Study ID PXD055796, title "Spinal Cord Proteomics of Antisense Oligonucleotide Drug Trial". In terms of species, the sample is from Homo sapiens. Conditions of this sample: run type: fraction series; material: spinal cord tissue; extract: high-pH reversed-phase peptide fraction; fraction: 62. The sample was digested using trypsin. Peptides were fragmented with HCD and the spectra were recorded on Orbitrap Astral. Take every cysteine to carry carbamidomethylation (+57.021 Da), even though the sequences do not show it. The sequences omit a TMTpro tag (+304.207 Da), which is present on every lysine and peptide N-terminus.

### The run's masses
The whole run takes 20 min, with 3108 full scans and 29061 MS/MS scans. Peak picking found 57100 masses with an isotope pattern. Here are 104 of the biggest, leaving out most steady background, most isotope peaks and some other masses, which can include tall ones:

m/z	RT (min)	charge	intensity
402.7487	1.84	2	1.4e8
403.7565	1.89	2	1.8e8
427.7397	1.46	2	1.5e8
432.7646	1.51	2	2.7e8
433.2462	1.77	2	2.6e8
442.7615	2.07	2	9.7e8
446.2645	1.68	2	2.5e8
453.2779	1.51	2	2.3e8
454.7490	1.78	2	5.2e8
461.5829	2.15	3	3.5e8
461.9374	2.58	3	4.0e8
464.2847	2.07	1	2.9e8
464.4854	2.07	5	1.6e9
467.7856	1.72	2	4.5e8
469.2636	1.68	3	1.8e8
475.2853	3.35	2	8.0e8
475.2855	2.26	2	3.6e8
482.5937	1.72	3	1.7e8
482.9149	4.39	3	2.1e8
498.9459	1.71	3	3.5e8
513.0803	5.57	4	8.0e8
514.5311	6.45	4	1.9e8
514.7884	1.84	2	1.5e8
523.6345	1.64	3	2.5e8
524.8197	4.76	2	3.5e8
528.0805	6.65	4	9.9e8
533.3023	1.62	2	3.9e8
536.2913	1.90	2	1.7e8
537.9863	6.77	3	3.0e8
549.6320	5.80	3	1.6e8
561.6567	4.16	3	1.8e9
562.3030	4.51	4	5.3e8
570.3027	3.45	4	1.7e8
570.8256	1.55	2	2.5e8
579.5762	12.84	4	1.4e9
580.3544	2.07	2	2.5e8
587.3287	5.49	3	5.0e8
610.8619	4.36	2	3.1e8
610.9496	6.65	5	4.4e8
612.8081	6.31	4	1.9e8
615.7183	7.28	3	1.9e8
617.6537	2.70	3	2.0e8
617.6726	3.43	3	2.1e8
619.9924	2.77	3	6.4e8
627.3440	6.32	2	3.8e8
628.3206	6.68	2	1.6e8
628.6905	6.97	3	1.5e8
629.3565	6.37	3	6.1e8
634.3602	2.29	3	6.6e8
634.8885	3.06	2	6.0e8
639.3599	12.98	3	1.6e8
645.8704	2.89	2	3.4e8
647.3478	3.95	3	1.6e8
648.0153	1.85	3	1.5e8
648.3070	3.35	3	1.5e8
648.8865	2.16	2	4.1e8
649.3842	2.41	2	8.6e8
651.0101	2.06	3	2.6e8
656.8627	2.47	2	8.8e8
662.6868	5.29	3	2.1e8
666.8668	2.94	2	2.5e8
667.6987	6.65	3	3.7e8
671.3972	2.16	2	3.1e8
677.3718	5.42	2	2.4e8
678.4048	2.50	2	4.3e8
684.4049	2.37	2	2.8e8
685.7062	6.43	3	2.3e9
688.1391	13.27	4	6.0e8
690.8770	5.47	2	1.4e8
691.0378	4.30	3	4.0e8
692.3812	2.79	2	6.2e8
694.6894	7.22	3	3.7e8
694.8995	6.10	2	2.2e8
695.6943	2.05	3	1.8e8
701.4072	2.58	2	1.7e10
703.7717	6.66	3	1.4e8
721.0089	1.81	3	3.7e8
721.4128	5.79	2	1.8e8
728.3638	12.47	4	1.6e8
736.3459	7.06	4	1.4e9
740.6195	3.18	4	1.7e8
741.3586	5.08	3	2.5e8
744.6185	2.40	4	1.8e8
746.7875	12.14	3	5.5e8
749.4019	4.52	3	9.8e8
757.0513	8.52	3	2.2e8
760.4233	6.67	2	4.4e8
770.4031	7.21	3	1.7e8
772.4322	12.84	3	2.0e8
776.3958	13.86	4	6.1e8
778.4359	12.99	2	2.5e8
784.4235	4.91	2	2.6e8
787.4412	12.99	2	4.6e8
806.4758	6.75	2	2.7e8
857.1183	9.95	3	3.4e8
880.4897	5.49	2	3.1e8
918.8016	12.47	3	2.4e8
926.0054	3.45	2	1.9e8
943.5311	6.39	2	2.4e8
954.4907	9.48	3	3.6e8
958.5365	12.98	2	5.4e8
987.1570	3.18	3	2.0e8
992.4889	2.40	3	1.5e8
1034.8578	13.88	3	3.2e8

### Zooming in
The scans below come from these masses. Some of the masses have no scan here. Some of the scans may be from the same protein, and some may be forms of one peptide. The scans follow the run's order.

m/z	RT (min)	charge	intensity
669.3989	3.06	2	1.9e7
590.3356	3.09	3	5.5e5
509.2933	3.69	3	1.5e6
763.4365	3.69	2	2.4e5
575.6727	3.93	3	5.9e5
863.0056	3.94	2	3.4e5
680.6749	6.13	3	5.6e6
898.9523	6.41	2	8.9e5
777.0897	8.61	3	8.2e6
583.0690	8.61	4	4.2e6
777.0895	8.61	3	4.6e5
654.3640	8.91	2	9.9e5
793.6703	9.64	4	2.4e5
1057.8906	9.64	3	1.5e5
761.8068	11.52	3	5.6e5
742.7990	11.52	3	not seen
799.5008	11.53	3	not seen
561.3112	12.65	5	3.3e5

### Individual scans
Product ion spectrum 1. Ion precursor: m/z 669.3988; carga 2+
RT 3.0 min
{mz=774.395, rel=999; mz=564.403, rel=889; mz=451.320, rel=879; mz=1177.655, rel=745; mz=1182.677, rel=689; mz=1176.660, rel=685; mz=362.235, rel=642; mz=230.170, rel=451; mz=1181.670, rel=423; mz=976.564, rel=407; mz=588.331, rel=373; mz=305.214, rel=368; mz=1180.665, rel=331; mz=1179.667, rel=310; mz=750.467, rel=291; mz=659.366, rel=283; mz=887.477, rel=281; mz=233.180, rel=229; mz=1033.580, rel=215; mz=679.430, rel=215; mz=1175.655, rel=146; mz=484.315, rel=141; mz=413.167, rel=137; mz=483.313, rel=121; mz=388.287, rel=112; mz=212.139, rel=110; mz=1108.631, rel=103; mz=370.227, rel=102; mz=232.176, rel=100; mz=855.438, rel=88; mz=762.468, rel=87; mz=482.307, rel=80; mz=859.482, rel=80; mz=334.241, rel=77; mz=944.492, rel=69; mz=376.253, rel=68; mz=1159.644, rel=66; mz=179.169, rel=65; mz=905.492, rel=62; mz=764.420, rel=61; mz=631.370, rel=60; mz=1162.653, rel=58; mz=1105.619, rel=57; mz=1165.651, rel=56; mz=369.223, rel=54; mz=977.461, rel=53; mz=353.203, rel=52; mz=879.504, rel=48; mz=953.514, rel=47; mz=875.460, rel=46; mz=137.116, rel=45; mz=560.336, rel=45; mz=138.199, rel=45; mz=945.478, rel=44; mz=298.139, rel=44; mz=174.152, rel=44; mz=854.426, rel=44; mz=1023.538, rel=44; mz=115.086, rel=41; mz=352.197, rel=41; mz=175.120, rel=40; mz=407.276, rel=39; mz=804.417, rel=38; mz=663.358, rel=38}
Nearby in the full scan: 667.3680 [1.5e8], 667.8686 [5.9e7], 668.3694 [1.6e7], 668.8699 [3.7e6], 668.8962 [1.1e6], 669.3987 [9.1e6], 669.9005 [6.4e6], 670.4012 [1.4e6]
Potential peptides:
#1 GPEADIK (confidence 99%)
Protein: Neuroblast differentiation-associated protein AHNAK (AHNAK, Q09666)
Identified fragments: int. PEA at 298.139; intact tag at 305.214; a1 at 334.241; b1 at 362.235; int. PEAD at 413.167; y1 at 451.320; a3 at 560.336; y2 at 564.403; b3 at 588.331; a4 at 631.370; b4 at 659.366; y3 at 679.430; y4 at 750.467; b5 at 774.395; a6 at 859.482; y5 at 879.504; b6 at 887.477; y6 at 976.564

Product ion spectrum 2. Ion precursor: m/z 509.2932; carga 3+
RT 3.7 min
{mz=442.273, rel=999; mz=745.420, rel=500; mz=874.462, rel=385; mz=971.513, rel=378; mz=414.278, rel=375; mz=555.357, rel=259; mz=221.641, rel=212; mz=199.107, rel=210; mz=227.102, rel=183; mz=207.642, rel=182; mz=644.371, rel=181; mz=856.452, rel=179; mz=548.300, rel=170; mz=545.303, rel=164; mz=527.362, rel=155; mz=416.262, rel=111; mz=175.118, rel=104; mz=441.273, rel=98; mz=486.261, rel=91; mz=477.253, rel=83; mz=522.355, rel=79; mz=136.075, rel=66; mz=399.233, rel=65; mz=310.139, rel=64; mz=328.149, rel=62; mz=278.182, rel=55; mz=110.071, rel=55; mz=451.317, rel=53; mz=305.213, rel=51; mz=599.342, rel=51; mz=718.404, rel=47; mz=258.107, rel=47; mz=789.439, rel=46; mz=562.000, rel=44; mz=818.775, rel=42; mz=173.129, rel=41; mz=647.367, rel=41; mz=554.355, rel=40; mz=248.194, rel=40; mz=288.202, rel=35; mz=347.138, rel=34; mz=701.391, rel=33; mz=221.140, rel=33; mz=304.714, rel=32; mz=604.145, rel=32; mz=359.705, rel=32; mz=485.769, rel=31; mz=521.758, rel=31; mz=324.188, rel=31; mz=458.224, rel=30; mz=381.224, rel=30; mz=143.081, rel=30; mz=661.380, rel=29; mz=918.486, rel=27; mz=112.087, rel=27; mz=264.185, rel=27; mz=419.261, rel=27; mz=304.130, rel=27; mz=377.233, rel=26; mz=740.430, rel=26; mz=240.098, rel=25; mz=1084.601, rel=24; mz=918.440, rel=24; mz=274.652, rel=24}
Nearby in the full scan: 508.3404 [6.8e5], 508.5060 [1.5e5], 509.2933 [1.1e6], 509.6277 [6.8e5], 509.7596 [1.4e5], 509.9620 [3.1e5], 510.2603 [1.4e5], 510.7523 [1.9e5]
Potential peptides:
#1 HLPETVEQLR (confidence 99%)
Protein: Peripheral plasma membrane protein CASK (CASK, O14936)
Identified fragments: H immonium at 110.071; R-NH3 immonium at 112.087; y1 at 175.118; int. PE-CO at 199.107; b1++ at 221.641; int. PE at 227.102; int. EQ-H2O at 240.098; int. EQ at 258.107; b2++ at 278.182; y2 at 288.202; intact tag at 305.213; int. PET-H2O at 310.139; int. PET at 328.149; y3-NH3 at 399.233; a1 at 414.278; y3 at 416.262; b1 at 442.273; int. TVEQ at 458.224; y8-H2O++ at 477.253; y8++ at 486.261; a2 at 527.362; y4 at 545.303; b2 at 555.357; y5 at 644.371; y6 at 745.420; y7-H2O at 856.452; y7 at 874.462; y8 at 971.513; y9 at 1084.601

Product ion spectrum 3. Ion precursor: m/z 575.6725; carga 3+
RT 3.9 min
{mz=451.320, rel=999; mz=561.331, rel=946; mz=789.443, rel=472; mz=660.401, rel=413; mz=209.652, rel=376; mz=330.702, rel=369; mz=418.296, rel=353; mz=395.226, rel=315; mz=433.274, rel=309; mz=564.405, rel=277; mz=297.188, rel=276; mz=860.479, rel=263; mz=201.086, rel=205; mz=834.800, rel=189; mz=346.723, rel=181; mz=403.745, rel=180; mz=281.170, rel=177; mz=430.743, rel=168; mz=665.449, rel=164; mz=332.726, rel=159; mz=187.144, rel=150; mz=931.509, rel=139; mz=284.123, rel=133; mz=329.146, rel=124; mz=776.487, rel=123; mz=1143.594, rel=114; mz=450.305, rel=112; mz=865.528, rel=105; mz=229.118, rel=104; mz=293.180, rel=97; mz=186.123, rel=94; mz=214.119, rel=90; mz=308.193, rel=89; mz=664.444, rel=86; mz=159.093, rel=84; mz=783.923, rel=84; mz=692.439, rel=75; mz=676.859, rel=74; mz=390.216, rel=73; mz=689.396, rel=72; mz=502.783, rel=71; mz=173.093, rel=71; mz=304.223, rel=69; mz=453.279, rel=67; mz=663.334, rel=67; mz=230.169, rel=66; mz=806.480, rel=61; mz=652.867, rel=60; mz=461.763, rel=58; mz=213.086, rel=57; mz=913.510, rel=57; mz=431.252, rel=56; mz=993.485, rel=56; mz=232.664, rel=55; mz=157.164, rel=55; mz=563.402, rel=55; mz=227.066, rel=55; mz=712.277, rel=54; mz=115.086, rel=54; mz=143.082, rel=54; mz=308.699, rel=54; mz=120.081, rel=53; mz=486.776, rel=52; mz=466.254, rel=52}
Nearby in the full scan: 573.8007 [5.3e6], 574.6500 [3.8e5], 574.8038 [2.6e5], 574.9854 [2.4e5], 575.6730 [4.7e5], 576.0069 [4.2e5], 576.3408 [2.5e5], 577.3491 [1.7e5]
Potential peptides:
#1 QQVEAAETIK (confidence 99%)
Protein: Microtubule-actin cross-linking factor 1, isoforms 1/2/3/4/5 (MACF1, Q9UPN3)
Identified fragments: int. AA-CO at 115.086; int. AA at 143.082; int. EA-CO at 173.093; int. EA at 201.086; int. VE at 229.118; b1 at 433.274; y1 at 451.320; b2 at 561.331; y2 at 564.405; b3 at 660.401; y3 at 665.449; y4-H2O at 776.487; b4 at 789.443; b5 at 860.479; y5 at 865.528; b6-H2O at 913.510; b6 at 931.509; b8-H2O at 1143.594

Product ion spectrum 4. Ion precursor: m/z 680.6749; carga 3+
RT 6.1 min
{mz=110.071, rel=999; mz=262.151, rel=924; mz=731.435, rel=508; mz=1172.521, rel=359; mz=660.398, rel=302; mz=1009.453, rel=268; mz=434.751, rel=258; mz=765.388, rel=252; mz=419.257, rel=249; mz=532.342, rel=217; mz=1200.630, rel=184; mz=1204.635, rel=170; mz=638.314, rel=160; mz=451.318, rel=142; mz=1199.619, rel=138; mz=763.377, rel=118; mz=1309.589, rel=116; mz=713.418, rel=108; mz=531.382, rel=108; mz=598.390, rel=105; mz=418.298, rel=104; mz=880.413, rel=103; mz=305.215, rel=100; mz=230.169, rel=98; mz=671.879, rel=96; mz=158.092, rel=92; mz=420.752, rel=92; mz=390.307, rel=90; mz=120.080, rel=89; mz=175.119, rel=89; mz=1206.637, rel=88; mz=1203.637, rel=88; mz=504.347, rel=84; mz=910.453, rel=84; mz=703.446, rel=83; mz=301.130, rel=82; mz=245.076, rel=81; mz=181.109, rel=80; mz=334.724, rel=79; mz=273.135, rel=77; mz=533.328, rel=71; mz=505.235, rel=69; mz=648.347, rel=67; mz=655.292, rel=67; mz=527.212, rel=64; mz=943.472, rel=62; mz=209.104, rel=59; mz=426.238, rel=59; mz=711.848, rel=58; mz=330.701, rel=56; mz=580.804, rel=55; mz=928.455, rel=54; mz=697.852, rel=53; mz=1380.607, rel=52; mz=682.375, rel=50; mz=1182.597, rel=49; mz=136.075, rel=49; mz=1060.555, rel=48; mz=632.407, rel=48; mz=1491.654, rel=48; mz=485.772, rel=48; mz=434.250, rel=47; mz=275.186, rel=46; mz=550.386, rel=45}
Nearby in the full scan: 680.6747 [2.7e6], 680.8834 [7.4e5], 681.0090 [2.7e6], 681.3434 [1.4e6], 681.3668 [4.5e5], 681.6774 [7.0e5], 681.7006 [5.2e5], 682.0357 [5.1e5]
Potential peptides:
#1 NLQAHYEDFLQDSR (confidence 99%)
Protein: Microtubule-actin cross-linking factor 1, isoforms 1/2/3/4/5 (MACF1, Q9UPN3)
Identified fragments: H immonium at 110.071; F immonium at 120.080; Y immonium at 136.075; y1-NH3 at 158.092; y1 at 175.119; int. AH-CO at 181.109; int. AH at 209.104; int. ED at 245.076; y2 at 262.151; int. HY-CO at 273.135; int. HY at 301.130; intact tag at 305.215; b1 at 419.257; b5-NH3++ at 426.238; b5++ at 434.751; a2 at 504.347; y4 at 505.235; b2 at 532.342; b7++ at 580.804; a3 at 632.407; b8++ at 638.314; y10++ at 655.292; b3 at 660.398; a4 at 703.446; b9++ at 711.848; b4-H2O at 713.418; b4 at 731.435; y6 at 765.388; y7 at 880.413; y8 at 1009.453; y9 at 1172.521; y10 at 1309.589; y11 at 1380.607; y12-NH3 at 1491.654

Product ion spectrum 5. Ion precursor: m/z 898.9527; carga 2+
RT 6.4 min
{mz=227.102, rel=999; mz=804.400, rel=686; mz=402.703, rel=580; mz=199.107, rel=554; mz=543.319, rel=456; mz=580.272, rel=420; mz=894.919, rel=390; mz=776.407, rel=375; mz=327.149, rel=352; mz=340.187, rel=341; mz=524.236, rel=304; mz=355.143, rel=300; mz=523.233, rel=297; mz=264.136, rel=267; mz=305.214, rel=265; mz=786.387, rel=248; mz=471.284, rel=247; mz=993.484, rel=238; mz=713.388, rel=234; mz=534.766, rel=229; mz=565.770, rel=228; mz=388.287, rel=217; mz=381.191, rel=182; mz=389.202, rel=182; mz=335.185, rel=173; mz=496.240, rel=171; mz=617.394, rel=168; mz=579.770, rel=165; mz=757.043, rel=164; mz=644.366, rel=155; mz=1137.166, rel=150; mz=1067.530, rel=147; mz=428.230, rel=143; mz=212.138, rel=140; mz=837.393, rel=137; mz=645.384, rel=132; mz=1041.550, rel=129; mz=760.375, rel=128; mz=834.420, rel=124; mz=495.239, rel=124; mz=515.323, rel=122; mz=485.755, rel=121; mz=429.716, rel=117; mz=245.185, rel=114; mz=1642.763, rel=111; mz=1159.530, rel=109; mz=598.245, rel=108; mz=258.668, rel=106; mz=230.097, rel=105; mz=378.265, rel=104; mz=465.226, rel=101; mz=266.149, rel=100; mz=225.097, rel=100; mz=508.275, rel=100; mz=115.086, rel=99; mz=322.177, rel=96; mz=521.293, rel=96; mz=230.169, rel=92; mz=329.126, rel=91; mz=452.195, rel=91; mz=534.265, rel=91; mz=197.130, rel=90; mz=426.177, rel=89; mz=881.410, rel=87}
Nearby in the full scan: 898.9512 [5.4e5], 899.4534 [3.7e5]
Potential peptides:
#1 THTCPPCPAPELL (confidence 99%)
Protein: Immunoglobulin gamma-1 heavy chain (P0DOX5) (or a close relative)
Identified fragments: y2 at 245.185; intact tag at 305.214; a1 at 378.265; y4 at 471.284; a2 at 515.323; b2 at 543.319; b7++ at 579.770; b3 at 644.366; a4 at 776.407; b4-H2O at 786.387; b4 at 804.400

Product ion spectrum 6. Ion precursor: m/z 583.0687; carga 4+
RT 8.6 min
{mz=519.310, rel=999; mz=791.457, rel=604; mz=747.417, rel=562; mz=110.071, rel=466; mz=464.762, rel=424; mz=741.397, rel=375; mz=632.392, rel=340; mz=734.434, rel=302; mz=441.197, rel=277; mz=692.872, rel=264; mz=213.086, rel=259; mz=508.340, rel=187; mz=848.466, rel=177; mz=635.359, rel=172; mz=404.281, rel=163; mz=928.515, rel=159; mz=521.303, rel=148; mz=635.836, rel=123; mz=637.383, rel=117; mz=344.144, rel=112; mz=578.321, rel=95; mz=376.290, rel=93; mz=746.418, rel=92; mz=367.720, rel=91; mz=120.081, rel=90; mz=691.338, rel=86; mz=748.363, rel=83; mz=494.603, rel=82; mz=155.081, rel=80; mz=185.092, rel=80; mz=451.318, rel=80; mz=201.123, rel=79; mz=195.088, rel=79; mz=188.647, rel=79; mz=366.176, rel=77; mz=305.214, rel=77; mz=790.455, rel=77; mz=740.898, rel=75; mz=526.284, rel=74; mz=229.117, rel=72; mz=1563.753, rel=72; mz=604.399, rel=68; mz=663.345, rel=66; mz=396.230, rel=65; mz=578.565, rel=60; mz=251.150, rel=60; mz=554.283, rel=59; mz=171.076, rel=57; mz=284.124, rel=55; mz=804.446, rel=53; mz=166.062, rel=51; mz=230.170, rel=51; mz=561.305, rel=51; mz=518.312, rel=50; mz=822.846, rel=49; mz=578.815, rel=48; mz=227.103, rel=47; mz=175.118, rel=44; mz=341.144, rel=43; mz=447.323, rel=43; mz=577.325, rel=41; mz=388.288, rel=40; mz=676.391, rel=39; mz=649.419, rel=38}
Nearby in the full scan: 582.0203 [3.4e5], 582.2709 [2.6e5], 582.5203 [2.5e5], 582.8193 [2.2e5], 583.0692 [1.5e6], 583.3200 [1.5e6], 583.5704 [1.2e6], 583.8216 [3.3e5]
Potential peptides:
#1 VDIDTPDIDIHGPEGK (confidence 99%)
Protein: Neuroblast differentiation-associated protein AHNAK (AHNAK, Q09666)
Identified fragments: H immonium at 110.071; int. GP at 155.081; int. PD-CO at 185.092; int. HG at 195.088; int. DI-CO at 201.123; int. PD at 213.086; int. PE at 227.103; int. DI at 229.117; int. IH at 251.150; int. GPE at 284.124; intact tag at 305.214; int. GPEG at 341.144; int. DID at 344.144; int. DIH at 366.176; y4++ at 367.720; a1 at 376.290; y5++ at 396.230; b1 at 404.281; int. PDID at 441.197; y1 at 451.318; y6++ at 464.762; y11+++ at 494.603; y2 at 508.340; b2 at 519.310; y7++ at 521.303; int. PDIDI at 554.283; precursor-H2O++++ at 578.565; y8++ at 578.815; a3 at 604.399; b3 at 632.392; y9++ at 635.359; y3 at 637.383; int. PDIDIH at 691.338; y10++ at 692.872; y4 at 734.434; y11++ at 741.397; b4 at 747.417; y5 at 791.457; b5 at 848.466; y6 at 928.515

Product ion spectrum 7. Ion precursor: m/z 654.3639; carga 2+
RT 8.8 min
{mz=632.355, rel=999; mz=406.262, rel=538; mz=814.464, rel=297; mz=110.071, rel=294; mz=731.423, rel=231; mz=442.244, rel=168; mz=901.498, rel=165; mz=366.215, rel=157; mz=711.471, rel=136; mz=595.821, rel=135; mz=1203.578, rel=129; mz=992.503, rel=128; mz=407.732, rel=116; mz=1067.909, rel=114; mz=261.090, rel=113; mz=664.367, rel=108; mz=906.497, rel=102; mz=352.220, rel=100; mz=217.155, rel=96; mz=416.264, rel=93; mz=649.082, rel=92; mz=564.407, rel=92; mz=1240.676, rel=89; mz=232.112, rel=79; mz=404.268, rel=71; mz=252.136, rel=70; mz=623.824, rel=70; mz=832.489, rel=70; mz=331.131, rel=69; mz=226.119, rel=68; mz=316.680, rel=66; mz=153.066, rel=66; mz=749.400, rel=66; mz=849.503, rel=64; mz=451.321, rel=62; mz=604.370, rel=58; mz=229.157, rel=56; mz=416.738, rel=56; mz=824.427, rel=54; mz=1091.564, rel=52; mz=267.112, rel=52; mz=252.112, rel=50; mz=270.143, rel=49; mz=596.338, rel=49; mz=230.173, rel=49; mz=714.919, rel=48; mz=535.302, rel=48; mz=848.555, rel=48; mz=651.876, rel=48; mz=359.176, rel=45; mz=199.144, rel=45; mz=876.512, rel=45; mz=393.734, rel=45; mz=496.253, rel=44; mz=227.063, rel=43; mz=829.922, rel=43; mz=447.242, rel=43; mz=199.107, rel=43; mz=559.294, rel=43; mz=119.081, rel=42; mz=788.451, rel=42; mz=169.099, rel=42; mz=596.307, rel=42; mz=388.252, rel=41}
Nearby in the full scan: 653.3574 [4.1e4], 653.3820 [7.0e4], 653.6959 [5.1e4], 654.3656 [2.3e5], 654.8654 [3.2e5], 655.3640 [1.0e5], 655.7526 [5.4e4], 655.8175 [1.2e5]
Potential peptides:
#1 TPEVTCVVV (confidence 99%)
Protein: Immunoglobulin gamma-1 heavy chain (P0DOX5) (or a close relative)
Identified fragments: y2-H2O at 199.144; y2 at 217.155; int. CVV at 359.176; b1 at 406.262; y5-H2O at 559.294; a3 at 604.370; b3 at 632.355; b4 at 731.423; b5-H2O at 814.464; b6 at 992.503; b7 at 1091.564

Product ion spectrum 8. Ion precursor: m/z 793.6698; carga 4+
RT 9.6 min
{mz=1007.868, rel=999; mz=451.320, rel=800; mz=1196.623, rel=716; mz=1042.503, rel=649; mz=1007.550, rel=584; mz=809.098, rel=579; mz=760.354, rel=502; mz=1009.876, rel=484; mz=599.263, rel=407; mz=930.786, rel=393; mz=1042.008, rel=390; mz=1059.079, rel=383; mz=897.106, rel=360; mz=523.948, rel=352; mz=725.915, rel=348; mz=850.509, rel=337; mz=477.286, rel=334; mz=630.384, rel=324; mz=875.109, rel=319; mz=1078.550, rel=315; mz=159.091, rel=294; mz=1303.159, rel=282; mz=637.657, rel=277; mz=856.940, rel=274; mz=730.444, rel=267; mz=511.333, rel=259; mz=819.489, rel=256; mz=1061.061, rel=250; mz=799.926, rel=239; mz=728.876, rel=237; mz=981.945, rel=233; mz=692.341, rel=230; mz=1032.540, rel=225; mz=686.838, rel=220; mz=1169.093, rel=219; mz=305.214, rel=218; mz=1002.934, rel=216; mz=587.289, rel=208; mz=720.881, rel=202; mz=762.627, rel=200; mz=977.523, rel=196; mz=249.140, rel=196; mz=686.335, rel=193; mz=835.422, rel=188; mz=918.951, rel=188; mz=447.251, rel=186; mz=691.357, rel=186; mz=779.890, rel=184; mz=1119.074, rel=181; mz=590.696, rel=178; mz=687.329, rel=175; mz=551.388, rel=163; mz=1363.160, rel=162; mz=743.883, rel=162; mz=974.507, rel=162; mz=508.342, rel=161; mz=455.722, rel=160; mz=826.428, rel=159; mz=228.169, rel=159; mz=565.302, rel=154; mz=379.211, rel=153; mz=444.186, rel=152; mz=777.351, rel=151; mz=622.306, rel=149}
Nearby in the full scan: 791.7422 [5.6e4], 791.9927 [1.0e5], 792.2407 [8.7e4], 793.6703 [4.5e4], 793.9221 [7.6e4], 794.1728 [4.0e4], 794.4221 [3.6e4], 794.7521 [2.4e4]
Potential peptides:
#1 MEGGGAEVHAQLPSLEGDLR(cit)GPDVK (confidence 25%)
#2 MEGGGAEVHAQ(deam)LPSLEGDLRGPDVK (confidence 20%)
#3 anything else (confidence 55%)
Protein: Neuroblast differentiation-associated protein AHNAK (AHNAK, Q09666), if the peptide is right
Identified fragments (first sequence): intact tag at 305.214; y1 at 451.320; b2 at 565.302; b10++ at 622.306; b11++ at 686.335; b11++ isotope at 686.838; y5 at 819.489; b18++ at 1042.008; b18++ isotope at 1042.503

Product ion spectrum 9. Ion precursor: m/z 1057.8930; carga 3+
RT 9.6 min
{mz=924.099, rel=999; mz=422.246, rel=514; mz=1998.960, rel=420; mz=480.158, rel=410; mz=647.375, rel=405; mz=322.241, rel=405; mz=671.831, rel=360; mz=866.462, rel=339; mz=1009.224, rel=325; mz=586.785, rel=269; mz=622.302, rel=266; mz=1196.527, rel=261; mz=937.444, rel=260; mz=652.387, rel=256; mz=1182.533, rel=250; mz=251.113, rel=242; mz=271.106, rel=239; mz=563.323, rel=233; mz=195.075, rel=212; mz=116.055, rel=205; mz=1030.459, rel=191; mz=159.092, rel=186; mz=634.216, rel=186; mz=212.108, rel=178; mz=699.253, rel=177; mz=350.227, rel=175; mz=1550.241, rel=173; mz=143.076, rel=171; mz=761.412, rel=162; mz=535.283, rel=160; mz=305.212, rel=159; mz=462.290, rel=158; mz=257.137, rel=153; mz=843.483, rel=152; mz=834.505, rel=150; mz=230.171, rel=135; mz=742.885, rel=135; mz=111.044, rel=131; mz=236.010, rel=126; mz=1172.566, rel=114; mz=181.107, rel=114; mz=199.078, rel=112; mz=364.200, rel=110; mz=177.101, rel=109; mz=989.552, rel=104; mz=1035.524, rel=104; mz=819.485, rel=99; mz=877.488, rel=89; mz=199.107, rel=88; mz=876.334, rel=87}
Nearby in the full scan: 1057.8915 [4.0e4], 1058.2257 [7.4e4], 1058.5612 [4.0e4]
Potential peptides:
#1 MEGGGAEVHAQLPSLEGDLRGPDVK selected as M+1 (confidence 35%)
#2 MEGGGAEVHAQ(deam)LPSLEGDLRGPDVK (confidence 15%)
#3 anything else (confidence 50%)
Protein: Neuroblast differentiation-associated protein AHNAK (AHNAK, Q09666), if the peptide is right
Identified fragments (first sequence): intact tag at 305.212; b9++ at 586.785; b10++ at 622.302; b12++ at 742.885; y5 at 819.485; b8 at 1035.524; b9 at 1172.566

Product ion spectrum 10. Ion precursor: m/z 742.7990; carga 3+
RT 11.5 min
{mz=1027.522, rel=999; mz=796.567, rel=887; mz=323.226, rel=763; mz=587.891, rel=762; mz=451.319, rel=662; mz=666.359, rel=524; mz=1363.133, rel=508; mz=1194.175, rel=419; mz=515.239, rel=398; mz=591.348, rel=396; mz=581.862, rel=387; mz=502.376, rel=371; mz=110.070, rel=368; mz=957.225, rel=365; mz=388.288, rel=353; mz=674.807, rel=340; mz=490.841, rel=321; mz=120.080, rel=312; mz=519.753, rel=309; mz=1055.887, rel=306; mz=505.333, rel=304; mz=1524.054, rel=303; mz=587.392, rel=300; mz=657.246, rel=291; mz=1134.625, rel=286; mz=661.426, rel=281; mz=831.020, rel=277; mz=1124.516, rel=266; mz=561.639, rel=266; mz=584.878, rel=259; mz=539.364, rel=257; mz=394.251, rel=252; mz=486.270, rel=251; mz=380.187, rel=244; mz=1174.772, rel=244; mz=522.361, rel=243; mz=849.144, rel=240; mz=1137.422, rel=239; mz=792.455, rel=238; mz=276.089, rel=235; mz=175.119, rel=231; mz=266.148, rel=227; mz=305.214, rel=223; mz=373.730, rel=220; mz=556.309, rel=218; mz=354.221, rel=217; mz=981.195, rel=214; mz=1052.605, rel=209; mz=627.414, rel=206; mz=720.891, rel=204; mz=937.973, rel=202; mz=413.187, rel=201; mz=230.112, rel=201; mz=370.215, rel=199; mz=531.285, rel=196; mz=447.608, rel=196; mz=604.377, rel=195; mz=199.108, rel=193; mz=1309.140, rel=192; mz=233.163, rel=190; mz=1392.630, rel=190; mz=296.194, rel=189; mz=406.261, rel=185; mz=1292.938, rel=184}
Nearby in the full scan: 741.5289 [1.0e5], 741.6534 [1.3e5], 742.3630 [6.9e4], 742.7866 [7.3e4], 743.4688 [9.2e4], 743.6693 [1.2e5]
Potential peptides:
#1 GPSVFLFPPKPK (confidence 80%)
#2 GPSVFIFPPKPK (confidence 15%)
Protein: Immunoglobulin gamma-1 heavy chain (P0DOX5) (or a close relative)
Identified fragments (first sequence): F immonium at 120.080; intact tag at 305.214; y1 at 451.319; y3++ at 490.841; y4++ at 539.364; y5++ at 587.891; y6++ at 661.426; b5 at 792.455; b7 at 1052.605; y5 at 1174.772

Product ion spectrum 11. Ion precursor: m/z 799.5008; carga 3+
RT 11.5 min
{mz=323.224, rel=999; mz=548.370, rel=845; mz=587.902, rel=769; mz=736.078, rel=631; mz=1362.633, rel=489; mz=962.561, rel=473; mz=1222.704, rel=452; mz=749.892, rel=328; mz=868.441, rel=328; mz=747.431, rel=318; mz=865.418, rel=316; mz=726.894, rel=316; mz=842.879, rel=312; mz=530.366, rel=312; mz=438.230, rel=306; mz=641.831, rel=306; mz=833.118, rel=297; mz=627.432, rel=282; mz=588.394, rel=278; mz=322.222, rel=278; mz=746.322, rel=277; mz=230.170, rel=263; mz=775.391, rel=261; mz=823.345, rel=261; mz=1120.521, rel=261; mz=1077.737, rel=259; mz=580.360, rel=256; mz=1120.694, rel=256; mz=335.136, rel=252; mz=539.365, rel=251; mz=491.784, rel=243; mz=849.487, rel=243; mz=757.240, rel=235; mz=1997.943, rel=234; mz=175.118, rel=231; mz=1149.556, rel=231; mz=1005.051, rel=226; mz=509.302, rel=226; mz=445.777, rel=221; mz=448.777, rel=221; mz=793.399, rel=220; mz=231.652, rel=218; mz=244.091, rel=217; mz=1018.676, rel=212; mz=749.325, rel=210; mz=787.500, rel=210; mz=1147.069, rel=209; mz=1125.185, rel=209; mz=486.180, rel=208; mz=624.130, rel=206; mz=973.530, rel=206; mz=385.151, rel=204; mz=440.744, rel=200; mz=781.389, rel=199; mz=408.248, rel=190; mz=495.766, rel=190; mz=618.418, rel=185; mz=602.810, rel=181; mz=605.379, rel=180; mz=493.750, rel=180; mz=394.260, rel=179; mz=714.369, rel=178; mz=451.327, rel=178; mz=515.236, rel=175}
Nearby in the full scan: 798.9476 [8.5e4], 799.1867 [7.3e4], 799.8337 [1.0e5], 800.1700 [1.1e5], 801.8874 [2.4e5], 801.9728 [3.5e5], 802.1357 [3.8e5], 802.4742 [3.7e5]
Potential peptides:
#1 LGGPSVFLFPPKPK (confidence 50%)
#2 LGGPSVFIFPPKPK (confidence 10%)
#3 anything else (confidence 40%)
Protein: Immunoglobulin gamma-1 heavy chain (P0DOX5) (or a close relative), if the peptide is right
Identified fragments (first sequence): y1 at 451.327; y4++ at 539.365; y2 at 548.370; y5++ at 587.902; b7 at 962.561; y4 at 1077.737; b9 at 1222.704

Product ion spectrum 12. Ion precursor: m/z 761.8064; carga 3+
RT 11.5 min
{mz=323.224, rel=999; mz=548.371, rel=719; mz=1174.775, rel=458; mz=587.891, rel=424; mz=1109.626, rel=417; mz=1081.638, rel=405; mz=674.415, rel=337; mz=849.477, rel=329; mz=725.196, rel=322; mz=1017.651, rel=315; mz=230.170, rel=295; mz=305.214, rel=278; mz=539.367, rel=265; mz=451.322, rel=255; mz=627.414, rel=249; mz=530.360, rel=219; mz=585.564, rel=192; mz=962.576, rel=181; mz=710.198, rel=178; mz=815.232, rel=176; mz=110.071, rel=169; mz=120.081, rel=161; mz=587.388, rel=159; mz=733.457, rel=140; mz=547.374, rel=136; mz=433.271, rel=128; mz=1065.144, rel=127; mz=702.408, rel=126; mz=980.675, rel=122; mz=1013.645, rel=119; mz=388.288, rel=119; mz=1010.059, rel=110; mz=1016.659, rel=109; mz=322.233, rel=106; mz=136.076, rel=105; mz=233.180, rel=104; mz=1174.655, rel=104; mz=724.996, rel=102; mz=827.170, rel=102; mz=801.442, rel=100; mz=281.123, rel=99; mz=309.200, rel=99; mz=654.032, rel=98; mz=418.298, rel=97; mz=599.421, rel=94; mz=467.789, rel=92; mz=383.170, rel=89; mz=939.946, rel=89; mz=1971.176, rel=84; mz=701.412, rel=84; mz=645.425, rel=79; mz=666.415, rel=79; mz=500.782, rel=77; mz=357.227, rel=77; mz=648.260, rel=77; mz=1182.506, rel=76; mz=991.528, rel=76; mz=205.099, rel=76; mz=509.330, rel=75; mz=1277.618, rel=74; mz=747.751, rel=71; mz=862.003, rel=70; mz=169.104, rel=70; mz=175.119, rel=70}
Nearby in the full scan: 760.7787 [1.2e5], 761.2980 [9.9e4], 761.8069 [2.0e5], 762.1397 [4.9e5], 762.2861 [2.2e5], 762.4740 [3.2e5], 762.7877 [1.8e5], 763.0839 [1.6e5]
Potential peptides:
#1 GGPSVFLFPPKPK (confidence 80%)
#2 GGPSVFIFPPKPK (confidence 15%)
Protein: Immunoglobulin gamma-1 heavy chain (P0DOX5) (or a close relative)
Identified fragments (first sequence): F immonium at 120.081; intact tag at 305.214; y1 at 451.322; y2-H2O at 530.360; y4++ at 539.367; y2 at 548.371; y5++ at 587.891; int. PPK at 627.414; a5 at 674.415; b5 at 702.408; b6 at 849.477; y3 at 980.675; a8 at 1081.638; b8 at 1109.626; y5 at 1174.775

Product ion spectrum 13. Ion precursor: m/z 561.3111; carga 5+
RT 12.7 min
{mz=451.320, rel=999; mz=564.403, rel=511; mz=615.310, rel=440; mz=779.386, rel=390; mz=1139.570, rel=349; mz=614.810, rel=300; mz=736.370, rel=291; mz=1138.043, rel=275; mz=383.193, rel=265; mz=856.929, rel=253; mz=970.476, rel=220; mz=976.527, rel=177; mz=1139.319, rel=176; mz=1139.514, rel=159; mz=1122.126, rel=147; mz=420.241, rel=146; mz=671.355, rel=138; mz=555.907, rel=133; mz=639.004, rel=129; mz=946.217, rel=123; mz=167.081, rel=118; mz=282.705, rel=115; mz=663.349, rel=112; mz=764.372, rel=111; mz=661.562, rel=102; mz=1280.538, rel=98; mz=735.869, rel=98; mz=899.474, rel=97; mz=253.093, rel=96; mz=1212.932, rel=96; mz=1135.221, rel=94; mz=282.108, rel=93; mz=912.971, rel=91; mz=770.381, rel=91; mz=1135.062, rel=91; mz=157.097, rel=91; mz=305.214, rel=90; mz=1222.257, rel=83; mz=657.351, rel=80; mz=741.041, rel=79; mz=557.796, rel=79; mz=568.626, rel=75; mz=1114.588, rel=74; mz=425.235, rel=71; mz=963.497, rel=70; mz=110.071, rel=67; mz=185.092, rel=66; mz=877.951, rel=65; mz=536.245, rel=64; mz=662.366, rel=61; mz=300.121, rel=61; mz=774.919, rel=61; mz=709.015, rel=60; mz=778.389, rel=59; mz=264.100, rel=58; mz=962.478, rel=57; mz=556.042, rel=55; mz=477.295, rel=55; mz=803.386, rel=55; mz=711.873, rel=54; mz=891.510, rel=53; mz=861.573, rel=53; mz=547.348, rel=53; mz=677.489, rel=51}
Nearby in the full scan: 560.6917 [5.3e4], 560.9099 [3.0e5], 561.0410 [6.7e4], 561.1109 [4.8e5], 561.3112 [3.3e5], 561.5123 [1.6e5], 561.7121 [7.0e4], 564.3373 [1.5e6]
Potential peptides:
#1 DTQDIVHDLESPGIDPSIIK selected as M+2 (confidence 99%)
Protein: Microtubule-actin cross-linking factor 1, isoforms 1/2/3/4/5 (MACF1, Q9UPN3)
Identified fragments: H immonium at 110.071; int. DPS-H2O at 282.108; y2++ at 282.705; int. DPS at 300.121; intact tag at 305.214; int. PGID at 383.193; b1 at 420.241; y1 at 451.320; y2 at 564.403; b8++ at 614.810; b8++ isotope at 615.310; b9++ at 671.355; y3 at 677.489; b10++ at 735.869; b10++ isotope at 736.370; b4 at 764.372; b11-H2O++ at 770.381; b11++ at 779.386; y5 at 861.573; b14++ at 912.971; b15++ at 970.476; b6 at 976.527

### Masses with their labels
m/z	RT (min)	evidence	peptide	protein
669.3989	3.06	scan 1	GPEADIK	AHNAK
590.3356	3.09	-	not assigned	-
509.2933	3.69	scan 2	HLPETVEQLR	CASK
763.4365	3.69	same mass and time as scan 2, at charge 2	HLPETVEQLR	CASK
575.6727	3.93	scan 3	QQVEAAETIK	MACF1
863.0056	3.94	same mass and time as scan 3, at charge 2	QQVEAAETIK	MACF1
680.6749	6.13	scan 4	NLQAHYEDFLQDSR	MACF1
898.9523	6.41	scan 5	THTCPPCPAPELL	Immunoglobulin gamma-1 heavy chain (P0DOX5) (or a close relative)
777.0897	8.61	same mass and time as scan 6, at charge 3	VDIDTPDIDIHGPEGK	AHNAK
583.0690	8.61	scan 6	VDIDTPDIDIHGPEGK	AHNAK
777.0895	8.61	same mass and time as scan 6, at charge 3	VDIDTPDIDIHGPEGK	AHNAK
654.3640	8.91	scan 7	TPEVTCVVV	Immunoglobulin gamma-1 heavy chain (P0DOX5) (or a close relative)
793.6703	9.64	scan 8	MEGGGAEVHAQLPSLEGDLR(cit)GPDVK (only a guess)	AHNAK, if the peptide is right
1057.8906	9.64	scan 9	MEGGGAEVHAQLPSLEGDLRGPDVK selected as M+1 (only a guess)	AHNAK, if the peptide is right
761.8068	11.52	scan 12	GGPSVFLFPPKPK (I or L uncertain)	Immunoglobulin gamma-1 heavy chain (P0DOX5) (or a close relative)
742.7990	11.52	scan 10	GPSVFLFPPKPK (I or L uncertain)	Immunoglobulin gamma-1 heavy chain (P0DOX5) (or a close relative)
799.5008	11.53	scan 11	LGGPSVFLFPPKPK (uncertain)	Immunoglobulin gamma-1 heavy chain (P0DOX5) (or a close relative), if the peptide is right
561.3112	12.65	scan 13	DTQDIVHDLESPGIDPSIIK selected as M+2	MACF1

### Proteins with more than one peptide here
- Scans 1 and 6: 2 peptides of Neuroblast differentiation-associated protein AHNAK (AHNAK, Q09666). These scans cover residues 4096-4111 and 4752-4758 of its 5890 residues. Scans 8 and 9 may belong here too.
- Scans 3, 4 and 13: 3 peptides of Microtubule-actin cross-linking factor 1, isoforms 1/2/3/4/5 (MACF1, Q9UPN3). These scans cover residues 992-1005 and 6022-6051 of its 7388 residues.
- Scans 5, 7, 10 and 12: 4 peptides of Immunoglobulin gamma-1 heavy chain (P0DOX5). These scans cover residues 225-250 and 258-266 of its 449 residues. Each could also come from a close relative. Scan 11 may belong here too.